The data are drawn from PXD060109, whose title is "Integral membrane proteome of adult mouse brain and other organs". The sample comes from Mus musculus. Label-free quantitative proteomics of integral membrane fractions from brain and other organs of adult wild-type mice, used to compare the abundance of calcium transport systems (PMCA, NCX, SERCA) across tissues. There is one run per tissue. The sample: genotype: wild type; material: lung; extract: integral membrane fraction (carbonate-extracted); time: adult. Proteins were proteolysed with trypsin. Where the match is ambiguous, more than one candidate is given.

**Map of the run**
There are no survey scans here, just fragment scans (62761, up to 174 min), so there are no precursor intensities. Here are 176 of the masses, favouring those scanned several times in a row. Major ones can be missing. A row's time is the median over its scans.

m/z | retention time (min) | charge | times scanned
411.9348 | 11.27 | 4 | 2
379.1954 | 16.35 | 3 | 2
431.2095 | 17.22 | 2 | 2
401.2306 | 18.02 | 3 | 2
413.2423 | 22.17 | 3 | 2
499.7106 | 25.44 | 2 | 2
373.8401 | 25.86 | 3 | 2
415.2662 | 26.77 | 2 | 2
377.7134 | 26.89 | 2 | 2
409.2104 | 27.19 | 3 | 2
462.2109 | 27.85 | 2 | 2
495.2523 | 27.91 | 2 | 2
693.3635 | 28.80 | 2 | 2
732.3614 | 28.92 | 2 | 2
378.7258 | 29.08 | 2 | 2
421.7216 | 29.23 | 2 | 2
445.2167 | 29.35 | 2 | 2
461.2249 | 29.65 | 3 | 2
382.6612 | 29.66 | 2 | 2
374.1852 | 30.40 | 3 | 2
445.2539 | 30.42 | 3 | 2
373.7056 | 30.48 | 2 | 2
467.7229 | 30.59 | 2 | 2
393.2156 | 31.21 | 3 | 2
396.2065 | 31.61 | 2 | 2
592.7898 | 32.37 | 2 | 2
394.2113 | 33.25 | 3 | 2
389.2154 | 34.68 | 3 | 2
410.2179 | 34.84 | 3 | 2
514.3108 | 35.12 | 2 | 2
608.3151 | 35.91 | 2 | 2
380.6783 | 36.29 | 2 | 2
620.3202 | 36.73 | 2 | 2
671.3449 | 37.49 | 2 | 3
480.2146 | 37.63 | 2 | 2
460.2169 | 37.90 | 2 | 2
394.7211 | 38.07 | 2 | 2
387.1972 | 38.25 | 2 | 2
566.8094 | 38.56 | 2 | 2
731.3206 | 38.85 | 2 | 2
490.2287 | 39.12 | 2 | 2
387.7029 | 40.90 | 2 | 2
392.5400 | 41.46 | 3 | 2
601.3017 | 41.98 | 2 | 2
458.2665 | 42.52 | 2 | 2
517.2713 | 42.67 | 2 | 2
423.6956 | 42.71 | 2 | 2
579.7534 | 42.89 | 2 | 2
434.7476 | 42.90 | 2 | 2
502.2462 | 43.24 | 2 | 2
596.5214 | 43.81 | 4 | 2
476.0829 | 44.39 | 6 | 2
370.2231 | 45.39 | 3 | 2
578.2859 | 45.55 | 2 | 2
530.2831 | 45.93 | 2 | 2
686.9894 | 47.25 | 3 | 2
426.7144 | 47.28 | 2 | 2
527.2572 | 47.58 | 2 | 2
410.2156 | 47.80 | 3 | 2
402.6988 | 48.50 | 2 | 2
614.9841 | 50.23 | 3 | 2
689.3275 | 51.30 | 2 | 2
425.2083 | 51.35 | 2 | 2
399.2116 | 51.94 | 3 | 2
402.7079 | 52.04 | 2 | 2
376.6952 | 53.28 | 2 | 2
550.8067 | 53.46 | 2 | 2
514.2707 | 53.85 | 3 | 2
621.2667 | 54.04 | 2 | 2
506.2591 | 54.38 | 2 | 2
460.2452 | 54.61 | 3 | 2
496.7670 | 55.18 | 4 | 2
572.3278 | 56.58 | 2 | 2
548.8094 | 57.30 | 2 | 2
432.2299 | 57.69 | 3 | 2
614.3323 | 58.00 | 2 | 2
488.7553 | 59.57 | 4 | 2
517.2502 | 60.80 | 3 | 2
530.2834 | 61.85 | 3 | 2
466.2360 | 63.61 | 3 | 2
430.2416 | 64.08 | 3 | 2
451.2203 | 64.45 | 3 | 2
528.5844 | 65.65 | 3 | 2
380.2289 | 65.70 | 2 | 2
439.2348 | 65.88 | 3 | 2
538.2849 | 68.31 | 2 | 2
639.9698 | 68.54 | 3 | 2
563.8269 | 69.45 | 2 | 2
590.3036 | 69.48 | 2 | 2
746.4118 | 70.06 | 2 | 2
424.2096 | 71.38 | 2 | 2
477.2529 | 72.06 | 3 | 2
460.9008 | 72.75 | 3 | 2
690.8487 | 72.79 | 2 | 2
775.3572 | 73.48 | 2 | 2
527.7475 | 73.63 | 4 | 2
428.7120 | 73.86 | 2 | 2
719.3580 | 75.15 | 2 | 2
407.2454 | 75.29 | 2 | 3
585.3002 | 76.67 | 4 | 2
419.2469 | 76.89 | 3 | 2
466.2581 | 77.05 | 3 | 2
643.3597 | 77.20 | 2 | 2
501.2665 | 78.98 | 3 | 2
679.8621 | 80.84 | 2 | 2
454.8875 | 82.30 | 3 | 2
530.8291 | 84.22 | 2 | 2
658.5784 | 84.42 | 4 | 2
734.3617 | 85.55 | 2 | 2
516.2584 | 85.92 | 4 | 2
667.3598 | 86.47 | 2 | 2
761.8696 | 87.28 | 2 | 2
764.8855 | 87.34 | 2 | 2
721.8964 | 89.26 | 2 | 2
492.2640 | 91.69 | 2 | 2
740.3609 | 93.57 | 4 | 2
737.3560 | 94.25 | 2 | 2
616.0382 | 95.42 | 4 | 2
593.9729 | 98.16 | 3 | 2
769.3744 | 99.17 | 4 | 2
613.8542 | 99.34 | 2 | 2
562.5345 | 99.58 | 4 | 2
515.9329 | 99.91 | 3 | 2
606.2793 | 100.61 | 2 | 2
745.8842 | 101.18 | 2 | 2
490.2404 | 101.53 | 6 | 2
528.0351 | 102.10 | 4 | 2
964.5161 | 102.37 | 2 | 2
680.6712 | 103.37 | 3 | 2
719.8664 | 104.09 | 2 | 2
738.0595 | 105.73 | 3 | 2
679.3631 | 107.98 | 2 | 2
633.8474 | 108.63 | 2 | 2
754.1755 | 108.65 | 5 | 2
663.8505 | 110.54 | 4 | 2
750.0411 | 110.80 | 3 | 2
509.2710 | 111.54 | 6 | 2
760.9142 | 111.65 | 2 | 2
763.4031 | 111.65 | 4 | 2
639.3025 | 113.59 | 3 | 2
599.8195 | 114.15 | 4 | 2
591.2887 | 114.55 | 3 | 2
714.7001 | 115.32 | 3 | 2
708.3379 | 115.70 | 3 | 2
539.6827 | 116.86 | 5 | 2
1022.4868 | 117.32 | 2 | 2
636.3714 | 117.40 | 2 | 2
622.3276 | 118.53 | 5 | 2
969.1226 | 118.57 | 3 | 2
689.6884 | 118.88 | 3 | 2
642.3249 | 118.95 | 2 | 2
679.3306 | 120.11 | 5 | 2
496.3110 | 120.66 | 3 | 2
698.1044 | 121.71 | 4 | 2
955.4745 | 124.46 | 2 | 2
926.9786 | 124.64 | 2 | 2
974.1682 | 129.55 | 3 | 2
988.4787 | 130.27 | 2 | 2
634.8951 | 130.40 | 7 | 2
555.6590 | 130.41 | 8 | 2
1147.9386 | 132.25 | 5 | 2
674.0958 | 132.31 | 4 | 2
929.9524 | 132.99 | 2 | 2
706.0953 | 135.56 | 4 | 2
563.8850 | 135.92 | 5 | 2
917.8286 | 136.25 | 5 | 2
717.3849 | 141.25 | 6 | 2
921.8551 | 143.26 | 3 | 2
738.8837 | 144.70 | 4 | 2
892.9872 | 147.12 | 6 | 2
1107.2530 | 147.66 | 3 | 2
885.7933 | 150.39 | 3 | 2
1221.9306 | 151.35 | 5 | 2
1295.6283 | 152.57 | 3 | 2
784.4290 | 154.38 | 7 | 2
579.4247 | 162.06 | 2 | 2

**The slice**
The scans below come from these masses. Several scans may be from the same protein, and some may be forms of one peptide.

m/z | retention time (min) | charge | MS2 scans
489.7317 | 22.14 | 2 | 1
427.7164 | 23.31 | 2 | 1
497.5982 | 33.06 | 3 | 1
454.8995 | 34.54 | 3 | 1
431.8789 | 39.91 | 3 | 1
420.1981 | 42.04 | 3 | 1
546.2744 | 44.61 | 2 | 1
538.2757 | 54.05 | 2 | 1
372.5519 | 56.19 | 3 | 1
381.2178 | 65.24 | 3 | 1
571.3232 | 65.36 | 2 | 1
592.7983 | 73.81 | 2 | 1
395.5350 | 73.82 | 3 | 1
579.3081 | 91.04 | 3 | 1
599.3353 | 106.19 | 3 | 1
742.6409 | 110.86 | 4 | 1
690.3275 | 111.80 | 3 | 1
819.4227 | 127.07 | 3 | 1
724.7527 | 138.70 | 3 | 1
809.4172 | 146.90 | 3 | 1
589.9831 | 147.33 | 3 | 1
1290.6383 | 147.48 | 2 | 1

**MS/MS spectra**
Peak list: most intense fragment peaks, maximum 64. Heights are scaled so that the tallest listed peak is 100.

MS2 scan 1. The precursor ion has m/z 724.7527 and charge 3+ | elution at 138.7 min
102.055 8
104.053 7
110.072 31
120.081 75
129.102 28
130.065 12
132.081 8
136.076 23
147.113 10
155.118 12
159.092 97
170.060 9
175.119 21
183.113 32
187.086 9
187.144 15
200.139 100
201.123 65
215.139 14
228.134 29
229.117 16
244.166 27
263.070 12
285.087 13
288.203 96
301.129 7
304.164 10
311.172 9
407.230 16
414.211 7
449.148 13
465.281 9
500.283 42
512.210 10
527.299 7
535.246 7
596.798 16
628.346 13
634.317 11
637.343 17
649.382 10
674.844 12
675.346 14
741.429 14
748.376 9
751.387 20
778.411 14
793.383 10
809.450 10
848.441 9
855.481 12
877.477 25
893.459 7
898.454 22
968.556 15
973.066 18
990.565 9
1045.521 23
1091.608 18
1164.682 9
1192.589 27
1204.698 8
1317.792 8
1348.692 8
Matched peaks:
m/z 147.11: y(1) +K
m/z 244.17: y(2) +P
m/z 407.23: y(3) +Y
m/z 778.41: y(6) +ENK
m/z 877.48: y(7) +V
m/z 990.57: y(8) +I
m/z 1091.61: y(9) +T
m/z 1204.70: y(10) +I
m/z 1317.79: y(11) +L
m/z 809.45: y(13)^2+ +HY
m/z 973.07: y(16)^2+ +TLL
m/z 228.13: b(2) +NI
m/z 855.48: b(7)
m/z 968.56: b(8) +L
m/z 129.10: y(1)-H2O
m/z 311.17: b(3)-H2O
m/z 1164.68: b(10)-H2O
m/z 200.14: a(2)
m/z 465.28: internal TLLH
m/z 527.30: internal LLHY
m/z 102.06: immonium E
m/z 110.07: immonium H
m/z 136.08: immonium Y
Peptide: NITLLHYLITIVENKYPK (firm, 99%)

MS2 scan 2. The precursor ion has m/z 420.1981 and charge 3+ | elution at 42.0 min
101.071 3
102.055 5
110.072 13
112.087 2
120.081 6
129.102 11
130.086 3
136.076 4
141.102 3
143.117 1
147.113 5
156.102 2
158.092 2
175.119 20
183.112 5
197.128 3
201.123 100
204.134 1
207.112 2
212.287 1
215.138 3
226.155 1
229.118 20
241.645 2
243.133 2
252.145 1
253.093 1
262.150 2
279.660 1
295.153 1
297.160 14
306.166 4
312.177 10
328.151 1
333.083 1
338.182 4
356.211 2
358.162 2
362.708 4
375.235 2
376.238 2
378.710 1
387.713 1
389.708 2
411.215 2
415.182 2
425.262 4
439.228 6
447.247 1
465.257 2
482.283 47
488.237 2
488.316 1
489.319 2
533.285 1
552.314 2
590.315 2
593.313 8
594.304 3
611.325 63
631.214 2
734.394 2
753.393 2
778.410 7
Matched peaks:
m/z 175.12: y(1) +R
m/z 338.18: y(2) +Y
m/z 439.23: y(3) +T
m/z 552.31: y(4) +I
m/z 778.41: y(6) +PE
m/z 389.71: y(6)^2+
m/z 158.09: y(1)-NH3
m/z 102.06: immonium E
m/z 110.07: immonium H
m/z 112.09: immonium R-NH3
m/z 136.08: immonium Y
Peptide: NNDHPEITYR (good, 90%)

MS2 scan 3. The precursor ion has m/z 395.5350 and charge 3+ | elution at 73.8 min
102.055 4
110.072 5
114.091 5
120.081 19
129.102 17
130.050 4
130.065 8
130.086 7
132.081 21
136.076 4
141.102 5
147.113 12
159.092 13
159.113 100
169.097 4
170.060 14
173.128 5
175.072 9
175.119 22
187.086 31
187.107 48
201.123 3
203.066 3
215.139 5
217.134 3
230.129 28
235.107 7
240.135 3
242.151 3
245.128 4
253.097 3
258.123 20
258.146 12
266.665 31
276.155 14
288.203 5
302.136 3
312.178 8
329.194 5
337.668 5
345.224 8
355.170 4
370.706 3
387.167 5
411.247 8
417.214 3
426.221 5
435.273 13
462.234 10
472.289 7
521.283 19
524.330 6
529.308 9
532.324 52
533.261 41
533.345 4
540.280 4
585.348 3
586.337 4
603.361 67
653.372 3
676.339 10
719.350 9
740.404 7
Matched peaks:
m/z 175.12: y(1) +R
m/z 312.18: y(2) +H
m/z 411.25: y(3) +V
m/z 524.33: y(4) +L
m/z 653.37: y(5) +E
m/z 740.40: y(6) +S
m/z 370.71: y(6)^2+
m/z 203.07: b(2) +DS
m/z 426.22: y(7)-H2O^2+
m/z 175.07: a(2)
m/z 102.06: immonium E
m/z 110.07: immonium H
Peptide: DSLESELVHR (good, 90%)
Probable co-eluting peptide: SVAPFLR [z=2] - b(2) 187.11, b(3) 258.15, y(2) 288.20, y(3) 435.27, y(4) 532.32, y(5) 603.36

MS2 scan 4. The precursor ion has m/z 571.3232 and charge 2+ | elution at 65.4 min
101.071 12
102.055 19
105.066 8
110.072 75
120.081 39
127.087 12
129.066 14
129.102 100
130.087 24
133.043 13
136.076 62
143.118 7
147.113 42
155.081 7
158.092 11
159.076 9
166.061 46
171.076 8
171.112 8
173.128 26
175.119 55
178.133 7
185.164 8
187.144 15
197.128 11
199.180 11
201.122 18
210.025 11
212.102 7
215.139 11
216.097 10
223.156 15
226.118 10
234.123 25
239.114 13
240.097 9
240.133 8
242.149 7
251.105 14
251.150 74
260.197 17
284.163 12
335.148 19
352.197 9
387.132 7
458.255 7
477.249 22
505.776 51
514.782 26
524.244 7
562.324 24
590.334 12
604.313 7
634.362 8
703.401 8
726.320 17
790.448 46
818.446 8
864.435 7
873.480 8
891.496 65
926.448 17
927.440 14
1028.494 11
Matched peaks:
m/z 147.11: y(1) +K
m/z 260.20: y(2) +I
m/z 477.25: y(4) +GC(cam)
m/z 590.33: y(5) +I
m/z 790.45: y(7) +SL
m/z 891.50: y(8) +T
m/z 514.78: y(9)^2+ +H
m/z 251.15: b(2) +IH
m/z 352.20: b(3) +T
m/z 129.10: y(1)-H2O
m/z 130.09: y(1)-NH3
m/z 873.48: y(8)-H2O
m/z 505.78: y(9)-H2O^2+
m/z 864.44: b(8)-H2O
m/z 223.16: a(2)
m/z 110.07: immonium H
m/z 133.04: immonium C(cam)
Peptide: IHTSLIGC(cam)IK (firm, 99%)

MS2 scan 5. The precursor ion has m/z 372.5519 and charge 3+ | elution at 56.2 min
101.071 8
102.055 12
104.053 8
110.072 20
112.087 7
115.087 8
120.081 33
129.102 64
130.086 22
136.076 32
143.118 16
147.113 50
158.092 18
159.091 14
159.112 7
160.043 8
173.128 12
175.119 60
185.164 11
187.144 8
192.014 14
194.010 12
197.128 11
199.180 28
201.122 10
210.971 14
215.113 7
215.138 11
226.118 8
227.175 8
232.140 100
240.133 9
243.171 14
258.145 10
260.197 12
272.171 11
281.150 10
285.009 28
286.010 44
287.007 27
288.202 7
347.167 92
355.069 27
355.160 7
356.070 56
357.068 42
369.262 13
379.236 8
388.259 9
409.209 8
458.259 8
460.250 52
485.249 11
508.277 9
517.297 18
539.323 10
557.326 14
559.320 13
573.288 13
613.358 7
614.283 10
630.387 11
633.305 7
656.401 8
Matched peaks:
m/z 175.12: y(1) +R
m/z 232.14: y(2) +G
m/z 347.17: y(3) +D
m/z 460.25: y(4) +I
m/z 559.32: y(5) +V
m/z 557.33: b(5)
m/z 656.40: b(6) +V
m/z 158.09: y(1)-NH3
m/z 215.11: y(2)-NH3
m/z 539.32: b(5)-H2O
m/z 458.26: internal KELS
m/z 102.06: immonium E
m/z 112.09: immonium R-NH3
Peptide: VKELSVIDGR (firm, 98%)

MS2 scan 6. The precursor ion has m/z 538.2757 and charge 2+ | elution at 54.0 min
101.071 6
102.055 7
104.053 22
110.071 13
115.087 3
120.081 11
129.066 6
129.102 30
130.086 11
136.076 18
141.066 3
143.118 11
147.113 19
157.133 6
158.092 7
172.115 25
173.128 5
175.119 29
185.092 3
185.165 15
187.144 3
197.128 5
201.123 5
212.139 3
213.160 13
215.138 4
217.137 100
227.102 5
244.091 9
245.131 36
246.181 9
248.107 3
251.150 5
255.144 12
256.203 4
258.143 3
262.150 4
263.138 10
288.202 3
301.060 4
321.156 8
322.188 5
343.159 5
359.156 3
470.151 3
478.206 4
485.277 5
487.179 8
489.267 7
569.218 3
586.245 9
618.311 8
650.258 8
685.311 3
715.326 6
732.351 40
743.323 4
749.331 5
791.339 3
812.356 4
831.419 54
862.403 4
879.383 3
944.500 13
Matched peaks:
m/z 147.11: y(1) +K
m/z 246.18: y(2) +V
m/z 489.27: y(4) +NE
m/z 618.31: y(5) +E
m/z 732.35: y(6) +N
m/z 831.42: y(7) +V
m/z 944.50: y(8) +L
m/z 245.13: b(2) +ML
m/z 129.10: y(1)-H2O
m/z 130.09: y(1)-NH3
m/z 715.33: y(6)-NH3
m/z 812.36: b(7)-H2O
m/z 217.14: a(2)
m/z 185.17: internal LV-CO
m/z 213.16: internal LV
m/z 244.09: internal NE
m/z 343.16: internal VNE
m/z 487.18: internal NENE
m/z 102.06: immonium E
m/z 104.05: immonium M
Peptide: MLVNENEVK (firm, 99%)

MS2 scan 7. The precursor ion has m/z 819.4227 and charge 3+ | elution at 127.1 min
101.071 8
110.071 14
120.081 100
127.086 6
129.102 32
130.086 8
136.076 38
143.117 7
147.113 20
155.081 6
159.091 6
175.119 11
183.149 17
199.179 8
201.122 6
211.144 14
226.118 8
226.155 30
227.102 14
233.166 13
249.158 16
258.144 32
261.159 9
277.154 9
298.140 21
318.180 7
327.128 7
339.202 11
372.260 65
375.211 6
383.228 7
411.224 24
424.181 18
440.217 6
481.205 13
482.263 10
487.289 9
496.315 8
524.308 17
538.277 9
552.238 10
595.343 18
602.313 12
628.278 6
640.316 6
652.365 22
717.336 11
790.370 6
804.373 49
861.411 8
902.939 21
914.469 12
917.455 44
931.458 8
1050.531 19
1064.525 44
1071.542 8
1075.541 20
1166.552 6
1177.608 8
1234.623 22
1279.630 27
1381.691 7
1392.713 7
Matched peaks: no assignments
Peptide: no peptide assigned

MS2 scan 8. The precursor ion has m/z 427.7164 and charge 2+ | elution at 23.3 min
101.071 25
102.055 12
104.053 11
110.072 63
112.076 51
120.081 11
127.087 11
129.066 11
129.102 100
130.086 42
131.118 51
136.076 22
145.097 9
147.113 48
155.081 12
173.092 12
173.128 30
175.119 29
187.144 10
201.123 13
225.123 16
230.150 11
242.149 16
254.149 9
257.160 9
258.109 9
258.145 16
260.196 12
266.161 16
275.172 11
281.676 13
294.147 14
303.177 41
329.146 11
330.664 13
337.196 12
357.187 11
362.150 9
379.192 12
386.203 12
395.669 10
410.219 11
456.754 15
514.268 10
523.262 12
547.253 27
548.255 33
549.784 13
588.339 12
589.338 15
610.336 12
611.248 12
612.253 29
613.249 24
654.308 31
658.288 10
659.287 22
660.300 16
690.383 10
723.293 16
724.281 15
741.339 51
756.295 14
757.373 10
Matched peaks:
m/z 147.11: y(1) +K
m/z 275.17: y(2) +Q
m/z 654.31: y(5) +SYE
m/z 741.34: y(6) +S
m/z 201.12: b(2) +LS
m/z 129.10: y(1)-H2O
m/z 130.09: y(1)-NH3
m/z 257.16: y(2)-H2O
m/z 258.15: y(2)-NH3
m/z 386.20: y(3)-H2O
m/z 173.13: a(2)
m/z 101.07: immonium Q
m/z 102.06: immonium E
m/z 136.08: immonium Y
Peptide: LSSYEQK (firm, 98%)

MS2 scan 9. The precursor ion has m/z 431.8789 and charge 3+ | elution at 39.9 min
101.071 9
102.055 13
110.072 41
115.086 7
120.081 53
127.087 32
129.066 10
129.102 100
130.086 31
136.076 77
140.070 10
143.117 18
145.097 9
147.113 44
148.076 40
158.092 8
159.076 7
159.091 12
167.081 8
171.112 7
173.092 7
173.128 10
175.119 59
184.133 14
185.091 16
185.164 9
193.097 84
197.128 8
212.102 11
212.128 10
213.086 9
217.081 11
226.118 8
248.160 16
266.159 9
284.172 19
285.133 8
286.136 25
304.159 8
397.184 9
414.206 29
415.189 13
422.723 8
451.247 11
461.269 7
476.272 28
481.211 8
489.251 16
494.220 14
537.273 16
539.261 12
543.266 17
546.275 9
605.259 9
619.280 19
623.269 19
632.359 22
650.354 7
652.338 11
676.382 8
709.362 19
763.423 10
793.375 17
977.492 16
Matched peaks: no assignments
Peptide: unidentified

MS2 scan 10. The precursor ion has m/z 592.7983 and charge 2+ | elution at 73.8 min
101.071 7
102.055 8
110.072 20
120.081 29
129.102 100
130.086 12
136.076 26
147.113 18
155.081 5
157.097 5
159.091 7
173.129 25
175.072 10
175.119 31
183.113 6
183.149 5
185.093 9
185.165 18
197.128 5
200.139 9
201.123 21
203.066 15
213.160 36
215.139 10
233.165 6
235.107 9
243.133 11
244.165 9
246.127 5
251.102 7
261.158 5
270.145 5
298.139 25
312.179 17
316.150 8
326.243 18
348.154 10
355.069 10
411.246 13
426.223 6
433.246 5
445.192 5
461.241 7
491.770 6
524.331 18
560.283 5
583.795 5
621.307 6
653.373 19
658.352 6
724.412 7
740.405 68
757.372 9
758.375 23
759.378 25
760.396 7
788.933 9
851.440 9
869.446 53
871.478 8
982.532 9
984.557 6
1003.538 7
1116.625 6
The same neutral mass as scan 3, at another charge and at about the same time. Recurring here: that scan's b(2), y(1), y(2), y(3), y(4), y(5) and y(6).
Matched peaks:
m/z 175.12: y(1) +R
m/z 312.18: y(2) +H
m/z 411.25: y(3) +V
m/z 524.33: y(4) +L
m/z 653.37: y(5) +E
m/z 740.41: y(6) +S
m/z 869.45: y(7) +E
m/z 982.53: y(8) +L
m/z 491.77: y(8)^2+
m/z 203.07: b(2) +DS
m/z 316.15: b(3) +L
m/z 445.19: b(4) +E
m/z 851.44: y(7)-H2O
m/z 426.22: y(7)-H2O^2+
m/z 298.14: b(3)-H2O
m/z 175.07: a(2)
m/z 583.80: precursor-H2O^2+
m/z 102.06: immonium E
m/z 110.07: immonium H
Peptide: DSLESELVHR (firm, 99%)

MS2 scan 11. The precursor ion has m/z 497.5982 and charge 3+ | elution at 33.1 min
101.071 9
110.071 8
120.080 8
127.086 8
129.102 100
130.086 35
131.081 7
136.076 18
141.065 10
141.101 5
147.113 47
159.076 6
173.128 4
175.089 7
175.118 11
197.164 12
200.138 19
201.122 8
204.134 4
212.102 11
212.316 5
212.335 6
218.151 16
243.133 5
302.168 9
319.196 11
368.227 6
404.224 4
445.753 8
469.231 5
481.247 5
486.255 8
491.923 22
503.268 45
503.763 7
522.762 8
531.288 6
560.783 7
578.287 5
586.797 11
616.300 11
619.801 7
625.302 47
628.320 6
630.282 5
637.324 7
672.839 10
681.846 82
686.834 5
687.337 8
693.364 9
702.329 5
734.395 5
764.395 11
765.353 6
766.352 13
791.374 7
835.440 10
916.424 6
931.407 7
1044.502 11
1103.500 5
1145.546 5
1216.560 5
Matched peaks:
m/z 147.11: y(1) +K
m/z 218.15: y(2) +A
m/z 319.20: y(3) +T
m/z 734.40: y(7)
m/z 445.75: y(8)^2+ +R
m/z 503.27: y(9)^2+ +D
m/z 560.78: y(10)^2+ +D
m/z 625.30: y(11)^2+ +E
m/z 681.85: y(12)^2+ +L
m/z 486.26: b(4)
m/z 522.76: b(9)^2+
m/z 586.80: b(10)^2+ +Q
m/z 637.32: b(11)^2+ +T
m/z 672.84: b(12)^2+ +A
m/z 129.10: y(1)-H2O
m/z 130.09: y(1)-NH3
m/z 200.14: y(2)-H2O
m/z 201.12: y(2)-NH3
m/z 302.17: y(3)-NH3
m/z 616.30: y(11)-H2O^2+
m/z 469.23: b(4)-NH3
m/z 578.29: b(10)-NH3^2+
m/z 628.32: b(11)-H2O^2+
m/z 491.92: precursor-NH3^3+
m/z 243.13: internal LE
m/z 101.07: immonium Q
Peptide: KLEDDRSSLQTAK (firm, 99%)

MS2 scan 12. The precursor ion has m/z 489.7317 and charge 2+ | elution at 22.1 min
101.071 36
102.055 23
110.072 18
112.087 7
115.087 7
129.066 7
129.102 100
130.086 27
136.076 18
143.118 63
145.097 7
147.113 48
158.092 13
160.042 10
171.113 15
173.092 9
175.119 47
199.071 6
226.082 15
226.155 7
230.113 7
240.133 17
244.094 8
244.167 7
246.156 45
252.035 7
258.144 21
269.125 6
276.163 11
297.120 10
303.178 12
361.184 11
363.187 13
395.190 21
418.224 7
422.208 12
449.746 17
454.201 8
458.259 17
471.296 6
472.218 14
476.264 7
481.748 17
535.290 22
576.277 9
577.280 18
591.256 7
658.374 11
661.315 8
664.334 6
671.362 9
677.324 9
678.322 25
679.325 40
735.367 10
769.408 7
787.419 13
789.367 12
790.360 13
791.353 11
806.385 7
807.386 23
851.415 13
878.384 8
Matched peaks:
m/z 147.11: y(1) +K
m/z 422.21: y(3) +M(ox)Q
m/z 535.29: y(4) +L
m/z 664.33: y(5) +E
m/z 735.37: y(6) +A
m/z 244.09: b(2) +EN
m/z 129.10: y(1)-H2O
m/z 130.09: y(1)-NH3
m/z 258.14: y(2)-NH3
m/z 471.30: y(4)-CH4SO
m/z 226.08: b(2)-H2O
m/z 297.12: b(3)-H2O
m/z 102.06: a(1)
m/z 101.07: immonium Q
Peptide: ENAELM(ox)QK (firm, 99%)

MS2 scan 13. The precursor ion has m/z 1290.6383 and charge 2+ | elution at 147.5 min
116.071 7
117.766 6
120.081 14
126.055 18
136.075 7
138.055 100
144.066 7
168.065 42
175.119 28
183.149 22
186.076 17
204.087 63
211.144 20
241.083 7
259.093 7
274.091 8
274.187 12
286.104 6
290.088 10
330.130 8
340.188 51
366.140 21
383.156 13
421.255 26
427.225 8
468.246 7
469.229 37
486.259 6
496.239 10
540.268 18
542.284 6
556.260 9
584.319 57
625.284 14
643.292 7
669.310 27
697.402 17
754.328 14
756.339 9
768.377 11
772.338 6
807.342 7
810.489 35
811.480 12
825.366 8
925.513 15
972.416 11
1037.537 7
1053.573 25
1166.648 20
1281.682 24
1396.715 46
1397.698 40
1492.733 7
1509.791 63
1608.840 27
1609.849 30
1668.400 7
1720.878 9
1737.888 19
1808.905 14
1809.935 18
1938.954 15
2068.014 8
Matched peaks:
m/z 175.12: y(1) +R
m/z 274.19: y(2) +V
m/z 421.26: y(3) +F
m/z 584.32: y(4) +Y
m/z 697.40: y(5) +I
m/z 810.49: y(6) +L
m/z 925.51: y(7) +D
m/z 1053.57: y(8) +Q
m/z 1166.65: y(9) +I
m/z 1281.68: y(10) +D
m/z 1396.72: y(11) +D
m/z 1509.79: y(12) +L
m/z 1737.89: y(14) +EV
m/z 643.29: b(6)
m/z 772.34: b(7) +E
m/z 972.42: b(9) +AE
m/z 1720.88: y(14)-NH3
m/z 286.10: b(3)-H2O
m/z 383.16: b(4)-H2O
m/z 496.24: b(5)-H2O
m/z 625.28: b(6)-H2O
m/z 754.33: b(7)-H2O
m/z 825.37: b(8)-H2O
m/z 183.15: internal PL-CO
m/z 211.14: internal PL
m/z 241.08: internal EE-H2O
m/z 259.09: internal EE
m/z 330.13: internal EEA
m/z 340.19: internal PLE
m/z 469.23: internal PLEE
m/z 540.27: internal PLEEA
m/z 669.31: internal PLEEAE
m/z 120.08: immonium F
m/z 136.08: immonium Y
Peptide: ESSPLEEAEVLDDIQDLIYFVR (firm, 99%)

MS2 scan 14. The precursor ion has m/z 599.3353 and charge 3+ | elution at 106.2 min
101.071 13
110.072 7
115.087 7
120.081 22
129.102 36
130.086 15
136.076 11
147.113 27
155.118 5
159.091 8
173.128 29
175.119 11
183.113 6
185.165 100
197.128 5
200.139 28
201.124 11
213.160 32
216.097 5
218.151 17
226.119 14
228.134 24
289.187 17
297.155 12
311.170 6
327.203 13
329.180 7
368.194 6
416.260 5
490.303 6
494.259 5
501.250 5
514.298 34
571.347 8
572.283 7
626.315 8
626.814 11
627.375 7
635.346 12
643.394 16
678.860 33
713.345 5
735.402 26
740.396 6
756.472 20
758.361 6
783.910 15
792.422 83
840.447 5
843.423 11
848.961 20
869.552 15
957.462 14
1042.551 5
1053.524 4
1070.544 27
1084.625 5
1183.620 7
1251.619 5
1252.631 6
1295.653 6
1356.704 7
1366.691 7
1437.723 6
Matched peaks:
m/z 147.11: y(1) +K
m/z 218.15: y(2) +A
m/z 289.19: y(3) +A
m/z 514.30: y(5) +PQ
m/z 635.35: y(11)^2+
m/z 1356.70: y(12) +S
m/z 678.86: y(12)^2+
m/z 735.40: y(13)^2+ +L
m/z 792.42: y(14)^2+ +N
m/z 848.96: y(15)^2+ +L
m/z 213.16: b(2) +VL
m/z 327.20: b(3) +N
m/z 129.10: y(1)-H2O
m/z 130.09: y(1)-NH3
m/z 200.14: y(2)-H2O
m/z 201.12: y(2)-NH3
m/z 783.91: y(14)-NH3^2+
m/z 840.45: y(15)-NH3^2+
m/z 185.17: a(2)
m/z 226.12: internal PQ
m/z 228.13: internal LN
m/z 297.16: internal PQA
m/z 368.19: internal PQAA
m/z 101.07: immonium Q
Peptide: VLNLSEELRDIPQAAK (firm, 99%)
Probable co-eluting peptide: LSQLLNLQLR [z=2] - y(1) 175.12, b(3) 329.18, y(3) 416.26, y(6) 756.47, y(7) 869.55

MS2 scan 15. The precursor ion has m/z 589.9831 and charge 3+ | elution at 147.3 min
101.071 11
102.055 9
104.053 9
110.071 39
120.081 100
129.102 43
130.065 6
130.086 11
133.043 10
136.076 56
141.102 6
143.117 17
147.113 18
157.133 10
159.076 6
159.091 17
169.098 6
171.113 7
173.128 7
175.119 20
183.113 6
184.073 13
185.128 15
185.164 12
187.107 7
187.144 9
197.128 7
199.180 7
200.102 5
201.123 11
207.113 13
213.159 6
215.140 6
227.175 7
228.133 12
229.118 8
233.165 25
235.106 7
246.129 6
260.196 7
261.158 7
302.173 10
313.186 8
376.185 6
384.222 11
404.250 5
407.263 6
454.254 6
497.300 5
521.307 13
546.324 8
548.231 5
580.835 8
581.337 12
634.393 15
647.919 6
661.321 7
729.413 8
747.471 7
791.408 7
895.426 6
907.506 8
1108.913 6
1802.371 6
Matched peaks:
m/z 147.11: y(1) +K
m/z 260.20: y(2) +L
m/z 407.26: y(3) +F
m/z 521.31: y(4) +N
m/z 634.39: y(5) +L
m/z 747.47: y(6) +I
m/z 907.51: y(7) +C(cam)
m/z 454.25: y(7)^2+
m/z 261.16: b(2) +FI
m/z 376.19: b(3) +D
m/z 661.32: b(6) +LDG
m/z 129.10: y(1)-H2O
m/z 130.09: y(1)-NH3
m/z 233.17: a(2)
m/z 120.08: immonium F
m/z 133.04: immonium C(cam)
Peptide: FIDLDGLSC(cam)ILNFLK (firm, 99%)

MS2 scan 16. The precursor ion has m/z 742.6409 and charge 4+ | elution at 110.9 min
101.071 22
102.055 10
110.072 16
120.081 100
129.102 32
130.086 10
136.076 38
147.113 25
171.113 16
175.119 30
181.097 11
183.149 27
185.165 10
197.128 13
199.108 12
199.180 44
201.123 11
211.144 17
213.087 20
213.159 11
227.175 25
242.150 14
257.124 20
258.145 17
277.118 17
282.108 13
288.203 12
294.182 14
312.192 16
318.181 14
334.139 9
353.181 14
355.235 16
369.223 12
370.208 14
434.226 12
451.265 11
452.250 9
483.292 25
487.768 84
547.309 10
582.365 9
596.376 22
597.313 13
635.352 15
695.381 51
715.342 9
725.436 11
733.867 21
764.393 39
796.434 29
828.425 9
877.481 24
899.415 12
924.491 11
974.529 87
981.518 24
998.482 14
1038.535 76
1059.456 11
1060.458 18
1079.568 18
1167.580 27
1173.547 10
Matched peaks:
m/z 147.11: y(1) +K
m/z 635.35: y(5)
m/z 318.18: y(5)^2+
m/z 764.39: y(6) +E
m/z 877.48: y(7) +L
m/z 974.53: y(8) +P
m/z 487.77: y(8)^2+
m/z 227.18: b(2) +II
m/z 355.24: b(3) +Q
m/z 483.29: b(4) +Q
m/z 596.38: b(5) +I
m/z 129.10: y(1)-H2O
m/z 130.09: y(1)-NH3
m/z 199.18: a(2)
m/z 294.18: internal TPL-H2O
m/z 312.19: internal TPL
m/z 370.21: internal IQQ
m/z 715.34: internal PLENFN
m/z 101.07: immonium Q
m/z 102.06: immonium E
m/z 120.08: immonium F
Peptide: IIQQIVIQNDKGQDPDSTPLENFNIK (good, 90%)

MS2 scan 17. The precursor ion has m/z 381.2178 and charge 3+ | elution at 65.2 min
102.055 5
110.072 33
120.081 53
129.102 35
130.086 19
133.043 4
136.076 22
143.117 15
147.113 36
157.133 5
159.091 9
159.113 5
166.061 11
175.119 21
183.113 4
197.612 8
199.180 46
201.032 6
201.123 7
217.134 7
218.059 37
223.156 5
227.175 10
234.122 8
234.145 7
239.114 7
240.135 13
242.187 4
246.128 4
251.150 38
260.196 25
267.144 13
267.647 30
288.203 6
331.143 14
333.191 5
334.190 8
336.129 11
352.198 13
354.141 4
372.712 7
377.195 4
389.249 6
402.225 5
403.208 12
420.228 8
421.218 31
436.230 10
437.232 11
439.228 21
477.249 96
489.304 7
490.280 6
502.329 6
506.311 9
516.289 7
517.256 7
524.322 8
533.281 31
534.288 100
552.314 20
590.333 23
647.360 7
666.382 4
The same neutral mass as scan 4, at another charge and at about the same time. Shared peaks include that scan's b(2), b(3), y(1), y(2), y(4) and y(5).
Matched peaks:
m/z 147.11: y(1) +K
m/z 260.20: y(2) +I
m/z 420.23: y(3) +C(cam)
m/z 477.25: y(4) +G
m/z 590.33: y(5) +I
m/z 251.15: b(2) +IH
m/z 352.20: b(3) +T
m/z 439.23: b(4) +S
m/z 552.31: b(5) +L
m/z 129.10: y(1)-H2O
m/z 130.09: y(1)-NH3
m/z 242.19: y(2)-H2O
m/z 334.19: b(3)-H2O
m/z 421.22: b(4)-H2O
m/z 223.16: a(2)
m/z 524.32: a(5)
m/z 331.14: internal IGC(cam)
m/z 110.07: immonium H
m/z 133.04: immonium C(cam)
Peptide: IHTSLIGC(cam)IK (firm, 99%)

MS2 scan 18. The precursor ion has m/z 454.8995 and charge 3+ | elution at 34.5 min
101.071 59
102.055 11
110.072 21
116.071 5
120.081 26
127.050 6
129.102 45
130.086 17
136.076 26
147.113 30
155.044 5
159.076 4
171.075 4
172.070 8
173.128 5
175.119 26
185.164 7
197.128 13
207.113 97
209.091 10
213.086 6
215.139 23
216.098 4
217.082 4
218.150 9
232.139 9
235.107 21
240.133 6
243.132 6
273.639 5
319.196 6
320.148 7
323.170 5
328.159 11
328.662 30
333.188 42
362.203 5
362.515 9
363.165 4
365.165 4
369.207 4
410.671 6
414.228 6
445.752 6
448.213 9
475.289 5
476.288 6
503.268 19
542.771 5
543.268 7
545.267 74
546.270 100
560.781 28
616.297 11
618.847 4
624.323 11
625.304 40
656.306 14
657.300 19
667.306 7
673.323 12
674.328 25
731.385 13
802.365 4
Relative to scan 11, this peptide measures about 128.10 Da lighter. Shared peaks include that scan's y(1), y(2), y(3), y(8)^2+, y(9)^2+, y(10)^2+ and y(11)^2+.
Matched peaks:
m/z 147.11: y(1) +K
m/z 218.15: y(2) +A
m/z 319.20: y(3) +T
m/z 445.75: y(8)^2+
m/z 503.27: y(9)^2+ +D
m/z 560.78: y(10)^2+ +D
m/z 625.30: y(11)^2+ +E
m/z 243.13: b(2) +LE
m/z 129.10: y(1)-H2O
m/z 130.09: y(1)-NH3
m/z 616.30: y(11)-H2O^2+
m/z 215.14: a(2)
m/z 101.07: immonium Q
m/z 102.06: immonium E
Peptide: LEDDRSSLQTAK (firm, 99%)

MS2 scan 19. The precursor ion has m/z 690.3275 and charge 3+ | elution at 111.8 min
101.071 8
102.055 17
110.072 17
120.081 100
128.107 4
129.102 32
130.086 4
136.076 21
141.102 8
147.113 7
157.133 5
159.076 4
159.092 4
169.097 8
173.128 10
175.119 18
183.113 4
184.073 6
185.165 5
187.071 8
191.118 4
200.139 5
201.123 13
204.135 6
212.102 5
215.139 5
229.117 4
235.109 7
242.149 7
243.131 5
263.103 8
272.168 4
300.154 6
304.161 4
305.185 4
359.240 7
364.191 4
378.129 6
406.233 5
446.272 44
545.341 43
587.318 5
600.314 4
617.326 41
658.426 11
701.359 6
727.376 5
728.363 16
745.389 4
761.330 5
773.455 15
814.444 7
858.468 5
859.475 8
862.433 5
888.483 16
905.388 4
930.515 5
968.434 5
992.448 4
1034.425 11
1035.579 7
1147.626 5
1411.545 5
Matched peaks:
m/z 175.12: y(1) +R
m/z 359.24: y(3) +AL
m/z 446.27: y(4) +S
m/z 545.34: y(5) +V
m/z 658.43: y(6) +L
m/z 773.46: y(7) +D
m/z 888.48: y(8) +D
m/z 200.14: b(2) +AK
m/z 761.33: b(7)
m/z 905.39: b(9) +SG
m/z 1034.43: b(10) +E
m/z 1411.55: b(13) +FDD
m/z 183.11: b(2)-NH3
m/z 159.08: internal SA
m/z 187.07: internal GE
m/z 201.12: internal DL-CO
m/z 229.12: internal DL
m/z 235.11: internal FD-CO
m/z 263.10: internal FD
m/z 378.13: internal FDD
m/z 102.06: immonium E
m/z 120.08: immonium F
Peptide: AKESSEESGEFDDLVSALR (firm, 99%)

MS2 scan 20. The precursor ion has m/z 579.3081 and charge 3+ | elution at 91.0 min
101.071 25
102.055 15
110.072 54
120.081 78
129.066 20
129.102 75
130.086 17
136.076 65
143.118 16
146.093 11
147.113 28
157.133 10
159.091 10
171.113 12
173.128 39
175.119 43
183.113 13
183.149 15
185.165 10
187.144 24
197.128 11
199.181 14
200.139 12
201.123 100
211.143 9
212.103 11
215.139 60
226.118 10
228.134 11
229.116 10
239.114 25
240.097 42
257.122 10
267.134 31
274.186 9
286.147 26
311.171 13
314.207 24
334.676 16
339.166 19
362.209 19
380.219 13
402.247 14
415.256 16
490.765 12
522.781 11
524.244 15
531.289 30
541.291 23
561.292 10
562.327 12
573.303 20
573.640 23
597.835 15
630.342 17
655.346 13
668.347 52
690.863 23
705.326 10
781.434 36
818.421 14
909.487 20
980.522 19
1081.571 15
Matched peaks:
m/z 175.12: y(1) +R
m/z 402.25: y(3) +LN
m/z 531.29: y(4) +E
m/z 668.35: y(5) +H
m/z 334.68: y(5)^2+
m/z 781.43: y(6) +L
m/z 909.49: y(7) +Q
m/z 980.52: y(8) +A
m/z 490.77: y(8)^2+
m/z 1081.57: y(9) +T
m/z 541.29: y(9)^2+
m/z 597.84: y(10)^2+ +L
m/z 690.86: y(12)^2+ +AD
m/z 257.12: b(2) +QQ
m/z 655.35: b(6)
m/z 239.11: b(2)-H2O
m/z 240.10: b(2)-NH3
m/z 339.17: b(3)-NH3
m/z 524.24: b(5)-H2O
m/z 101.07: a(1)
m/z 573.30: precursor-H2O^3+
m/z 573.64: precursor-NH3^3+
m/z 102.06: immonium E
m/z 110.07: immonium H
Peptide: QQVADLTAQLHELNR (firm, 99%)

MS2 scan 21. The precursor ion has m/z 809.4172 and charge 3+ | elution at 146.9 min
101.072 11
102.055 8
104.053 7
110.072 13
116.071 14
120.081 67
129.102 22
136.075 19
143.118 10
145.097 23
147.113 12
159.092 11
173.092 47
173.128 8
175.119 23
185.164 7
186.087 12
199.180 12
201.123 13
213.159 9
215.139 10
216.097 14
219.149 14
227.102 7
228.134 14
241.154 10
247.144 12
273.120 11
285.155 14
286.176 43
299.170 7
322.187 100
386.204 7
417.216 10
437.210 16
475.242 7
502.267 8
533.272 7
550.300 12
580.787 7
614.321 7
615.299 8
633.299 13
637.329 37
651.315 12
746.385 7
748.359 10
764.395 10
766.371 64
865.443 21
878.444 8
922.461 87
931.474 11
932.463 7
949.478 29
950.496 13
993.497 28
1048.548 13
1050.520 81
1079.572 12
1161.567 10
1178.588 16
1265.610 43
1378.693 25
Matched peaks:
m/z 175.12: y(1) +R
m/z 322.19: y(2) +F
m/z 437.21: y(3) +D
m/z 550.30: y(4) +L
m/z 637.33: y(5) +S
m/z 766.37: y(6) +E
m/z 865.44: y(7) +V
m/z 922.46: y(8) +G
m/z 993.50: y(9) +A
m/z 1050.52: y(10) +G
m/z 1178.59: y(11) +Q
m/z 1265.61: y(12) +S
m/z 1378.69: y(13) +L
m/z 173.09: b(2) +TA
m/z 286.18: b(3) +I
m/z 417.22: b(4) +M
m/z 651.32: b(6) +SF
m/z 764.40: b(7) +I
m/z 878.44: b(8) +N
m/z 949.48: b(9) +A
m/z 1048.55: b(10) +V
m/z 533.27: y(4)-NH3
m/z 748.36: y(6)-H2O
m/z 580.79: y(11)-H2O^2+
m/z 746.39: b(7)-H2O
m/z 931.47: b(9)-H2O
m/z 145.10: a(2)
m/z 173.13: internal LS-CO
m/z 185.16: internal VL-CO
m/z 186.09: internal NA
m/z 201.12: internal LS
m/z 213.16: internal VL
m/z 216.10: internal SQ
m/z 228.13: internal IN
m/z 273.12: internal SQG
m/z 285.16: internal NAV
m/z 299.17: internal INA
m/z 386.20: internal LSQG
m/z 101.07: immonium Q
m/z 102.06: immonium E
m/z 104.05: immonium M
m/z 120.08: immonium F
Peptide: TAIMSFINAVLSQGAGVESLDFR (firm, 99%)

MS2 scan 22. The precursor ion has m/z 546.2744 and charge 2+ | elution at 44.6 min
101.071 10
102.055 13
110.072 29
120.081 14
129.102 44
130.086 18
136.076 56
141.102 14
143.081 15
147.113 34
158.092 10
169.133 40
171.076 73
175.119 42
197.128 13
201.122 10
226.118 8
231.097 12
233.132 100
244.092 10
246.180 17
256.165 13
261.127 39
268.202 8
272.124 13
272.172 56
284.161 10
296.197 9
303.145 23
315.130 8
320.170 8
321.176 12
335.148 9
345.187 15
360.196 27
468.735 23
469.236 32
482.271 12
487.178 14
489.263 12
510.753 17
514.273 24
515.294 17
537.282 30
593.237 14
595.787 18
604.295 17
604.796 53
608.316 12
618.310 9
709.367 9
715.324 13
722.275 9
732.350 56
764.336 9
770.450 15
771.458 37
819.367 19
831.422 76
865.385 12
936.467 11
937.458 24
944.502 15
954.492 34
Compared with scan 6, this peptide measures about 16.00 Da heavier. The peaks in common include that scan's y(1), y(2), y(4), y(5), y(6), y(7) and y(8). Moved by the same mass: scan 6's b(2) to 261.13.
Matched peaks:
m/z 147.11: y(1) +K
m/z 246.18: y(2) +V
m/z 489.26: y(4) +NE
m/z 618.31: y(5) +E
m/z 732.35: y(6) +N
m/z 831.42: y(7) +V
m/z 944.50: y(8) +L
m/z 261.13: b(2) +M(ox)L
m/z 360.20: b(3) +V
m/z 129.10: y(1)-H2O
m/z 130.09: y(1)-NH3
m/z 715.32: y(6)-NH3
m/z 197.13: b(2)-CH4SO
m/z 296.20: b(3)-CH4SO
m/z 233.13: a(2)
m/z 514.27: precursor-CH4SO^2+
m/z 487.18: internal NENE
m/z 102.06: immonium E
Peptide: M(ox)LVNENEVK (firm, 99%)

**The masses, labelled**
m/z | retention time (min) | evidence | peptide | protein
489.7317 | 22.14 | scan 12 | ENAELM(ox)QK | Mia3
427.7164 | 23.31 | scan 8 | LSSYEQK | Mia3
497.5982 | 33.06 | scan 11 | KLEDDRSSLQTAK | Mia3
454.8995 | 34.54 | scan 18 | LEDDRSSLQTAK | Mia3
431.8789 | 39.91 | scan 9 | unassigned | -
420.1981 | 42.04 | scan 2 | NNDHPEITYR | Daam1
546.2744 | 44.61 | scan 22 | M(ox)LVNENEVK | Daam1
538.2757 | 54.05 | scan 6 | MLVNENEVK | Daam1
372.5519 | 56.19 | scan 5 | VKELSVIDGR | Daam1 (or a close relative)
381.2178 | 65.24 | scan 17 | IHTSLIGC(cam)IK | Daam1 (or a close relative)
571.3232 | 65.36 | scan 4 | IHTSLIGC(cam)IK | Daam1 (or a close relative)
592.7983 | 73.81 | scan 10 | DSLESELVHR | Mia3
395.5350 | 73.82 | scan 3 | DSLESELVHR | Mia3
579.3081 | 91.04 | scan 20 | QQVADLTAQLHELNR | Daam1
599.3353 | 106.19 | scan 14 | VLNLSEELRDIPQAAK | Daam1
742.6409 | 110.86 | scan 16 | IIQQIVIQNDKGQDPDSTPLENFNIK | Daam1
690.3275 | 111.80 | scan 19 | AKESSEESGEFDDLVSALR | Daam1
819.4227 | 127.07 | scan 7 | unassigned | -
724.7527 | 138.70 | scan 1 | NITLLHYLITIVENKYPK | Daam1
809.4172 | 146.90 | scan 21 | TAIMSFINAVLSQGAGVESLDFR | Daam1
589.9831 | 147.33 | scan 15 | FIDLDGLSC(cam)ILNFLK | Daam1
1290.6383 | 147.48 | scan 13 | ESSPLEEAEVLDDIQDLIYFVR | Mia3

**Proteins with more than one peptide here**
- Scans 1, 2, 4, 5, 6, 14, 15, 16, 17, 19, 20, 21 and 22: 11 peptides of Disheveled-associated activator of morphogenesis 1 (Daam1, Q8BPM0). These scans cover residues 20-29, 152-166, 177-186, 279-301, 408-433, 438-446, 506-520, 681-690, 852-885 and 1022-1040 of its 1077 residues. 2 of the peptides could also come from a close relative.
- Scans 3, 8, 10, 11, 12, 13 and 18: 6 peptides of Transport and Golgi organization protein 1 homolog (Mia3, Q8BI84). These scans cover residues 536-545, 989-1010, 1253-1267 and 1521-1533 of its 1930 residues.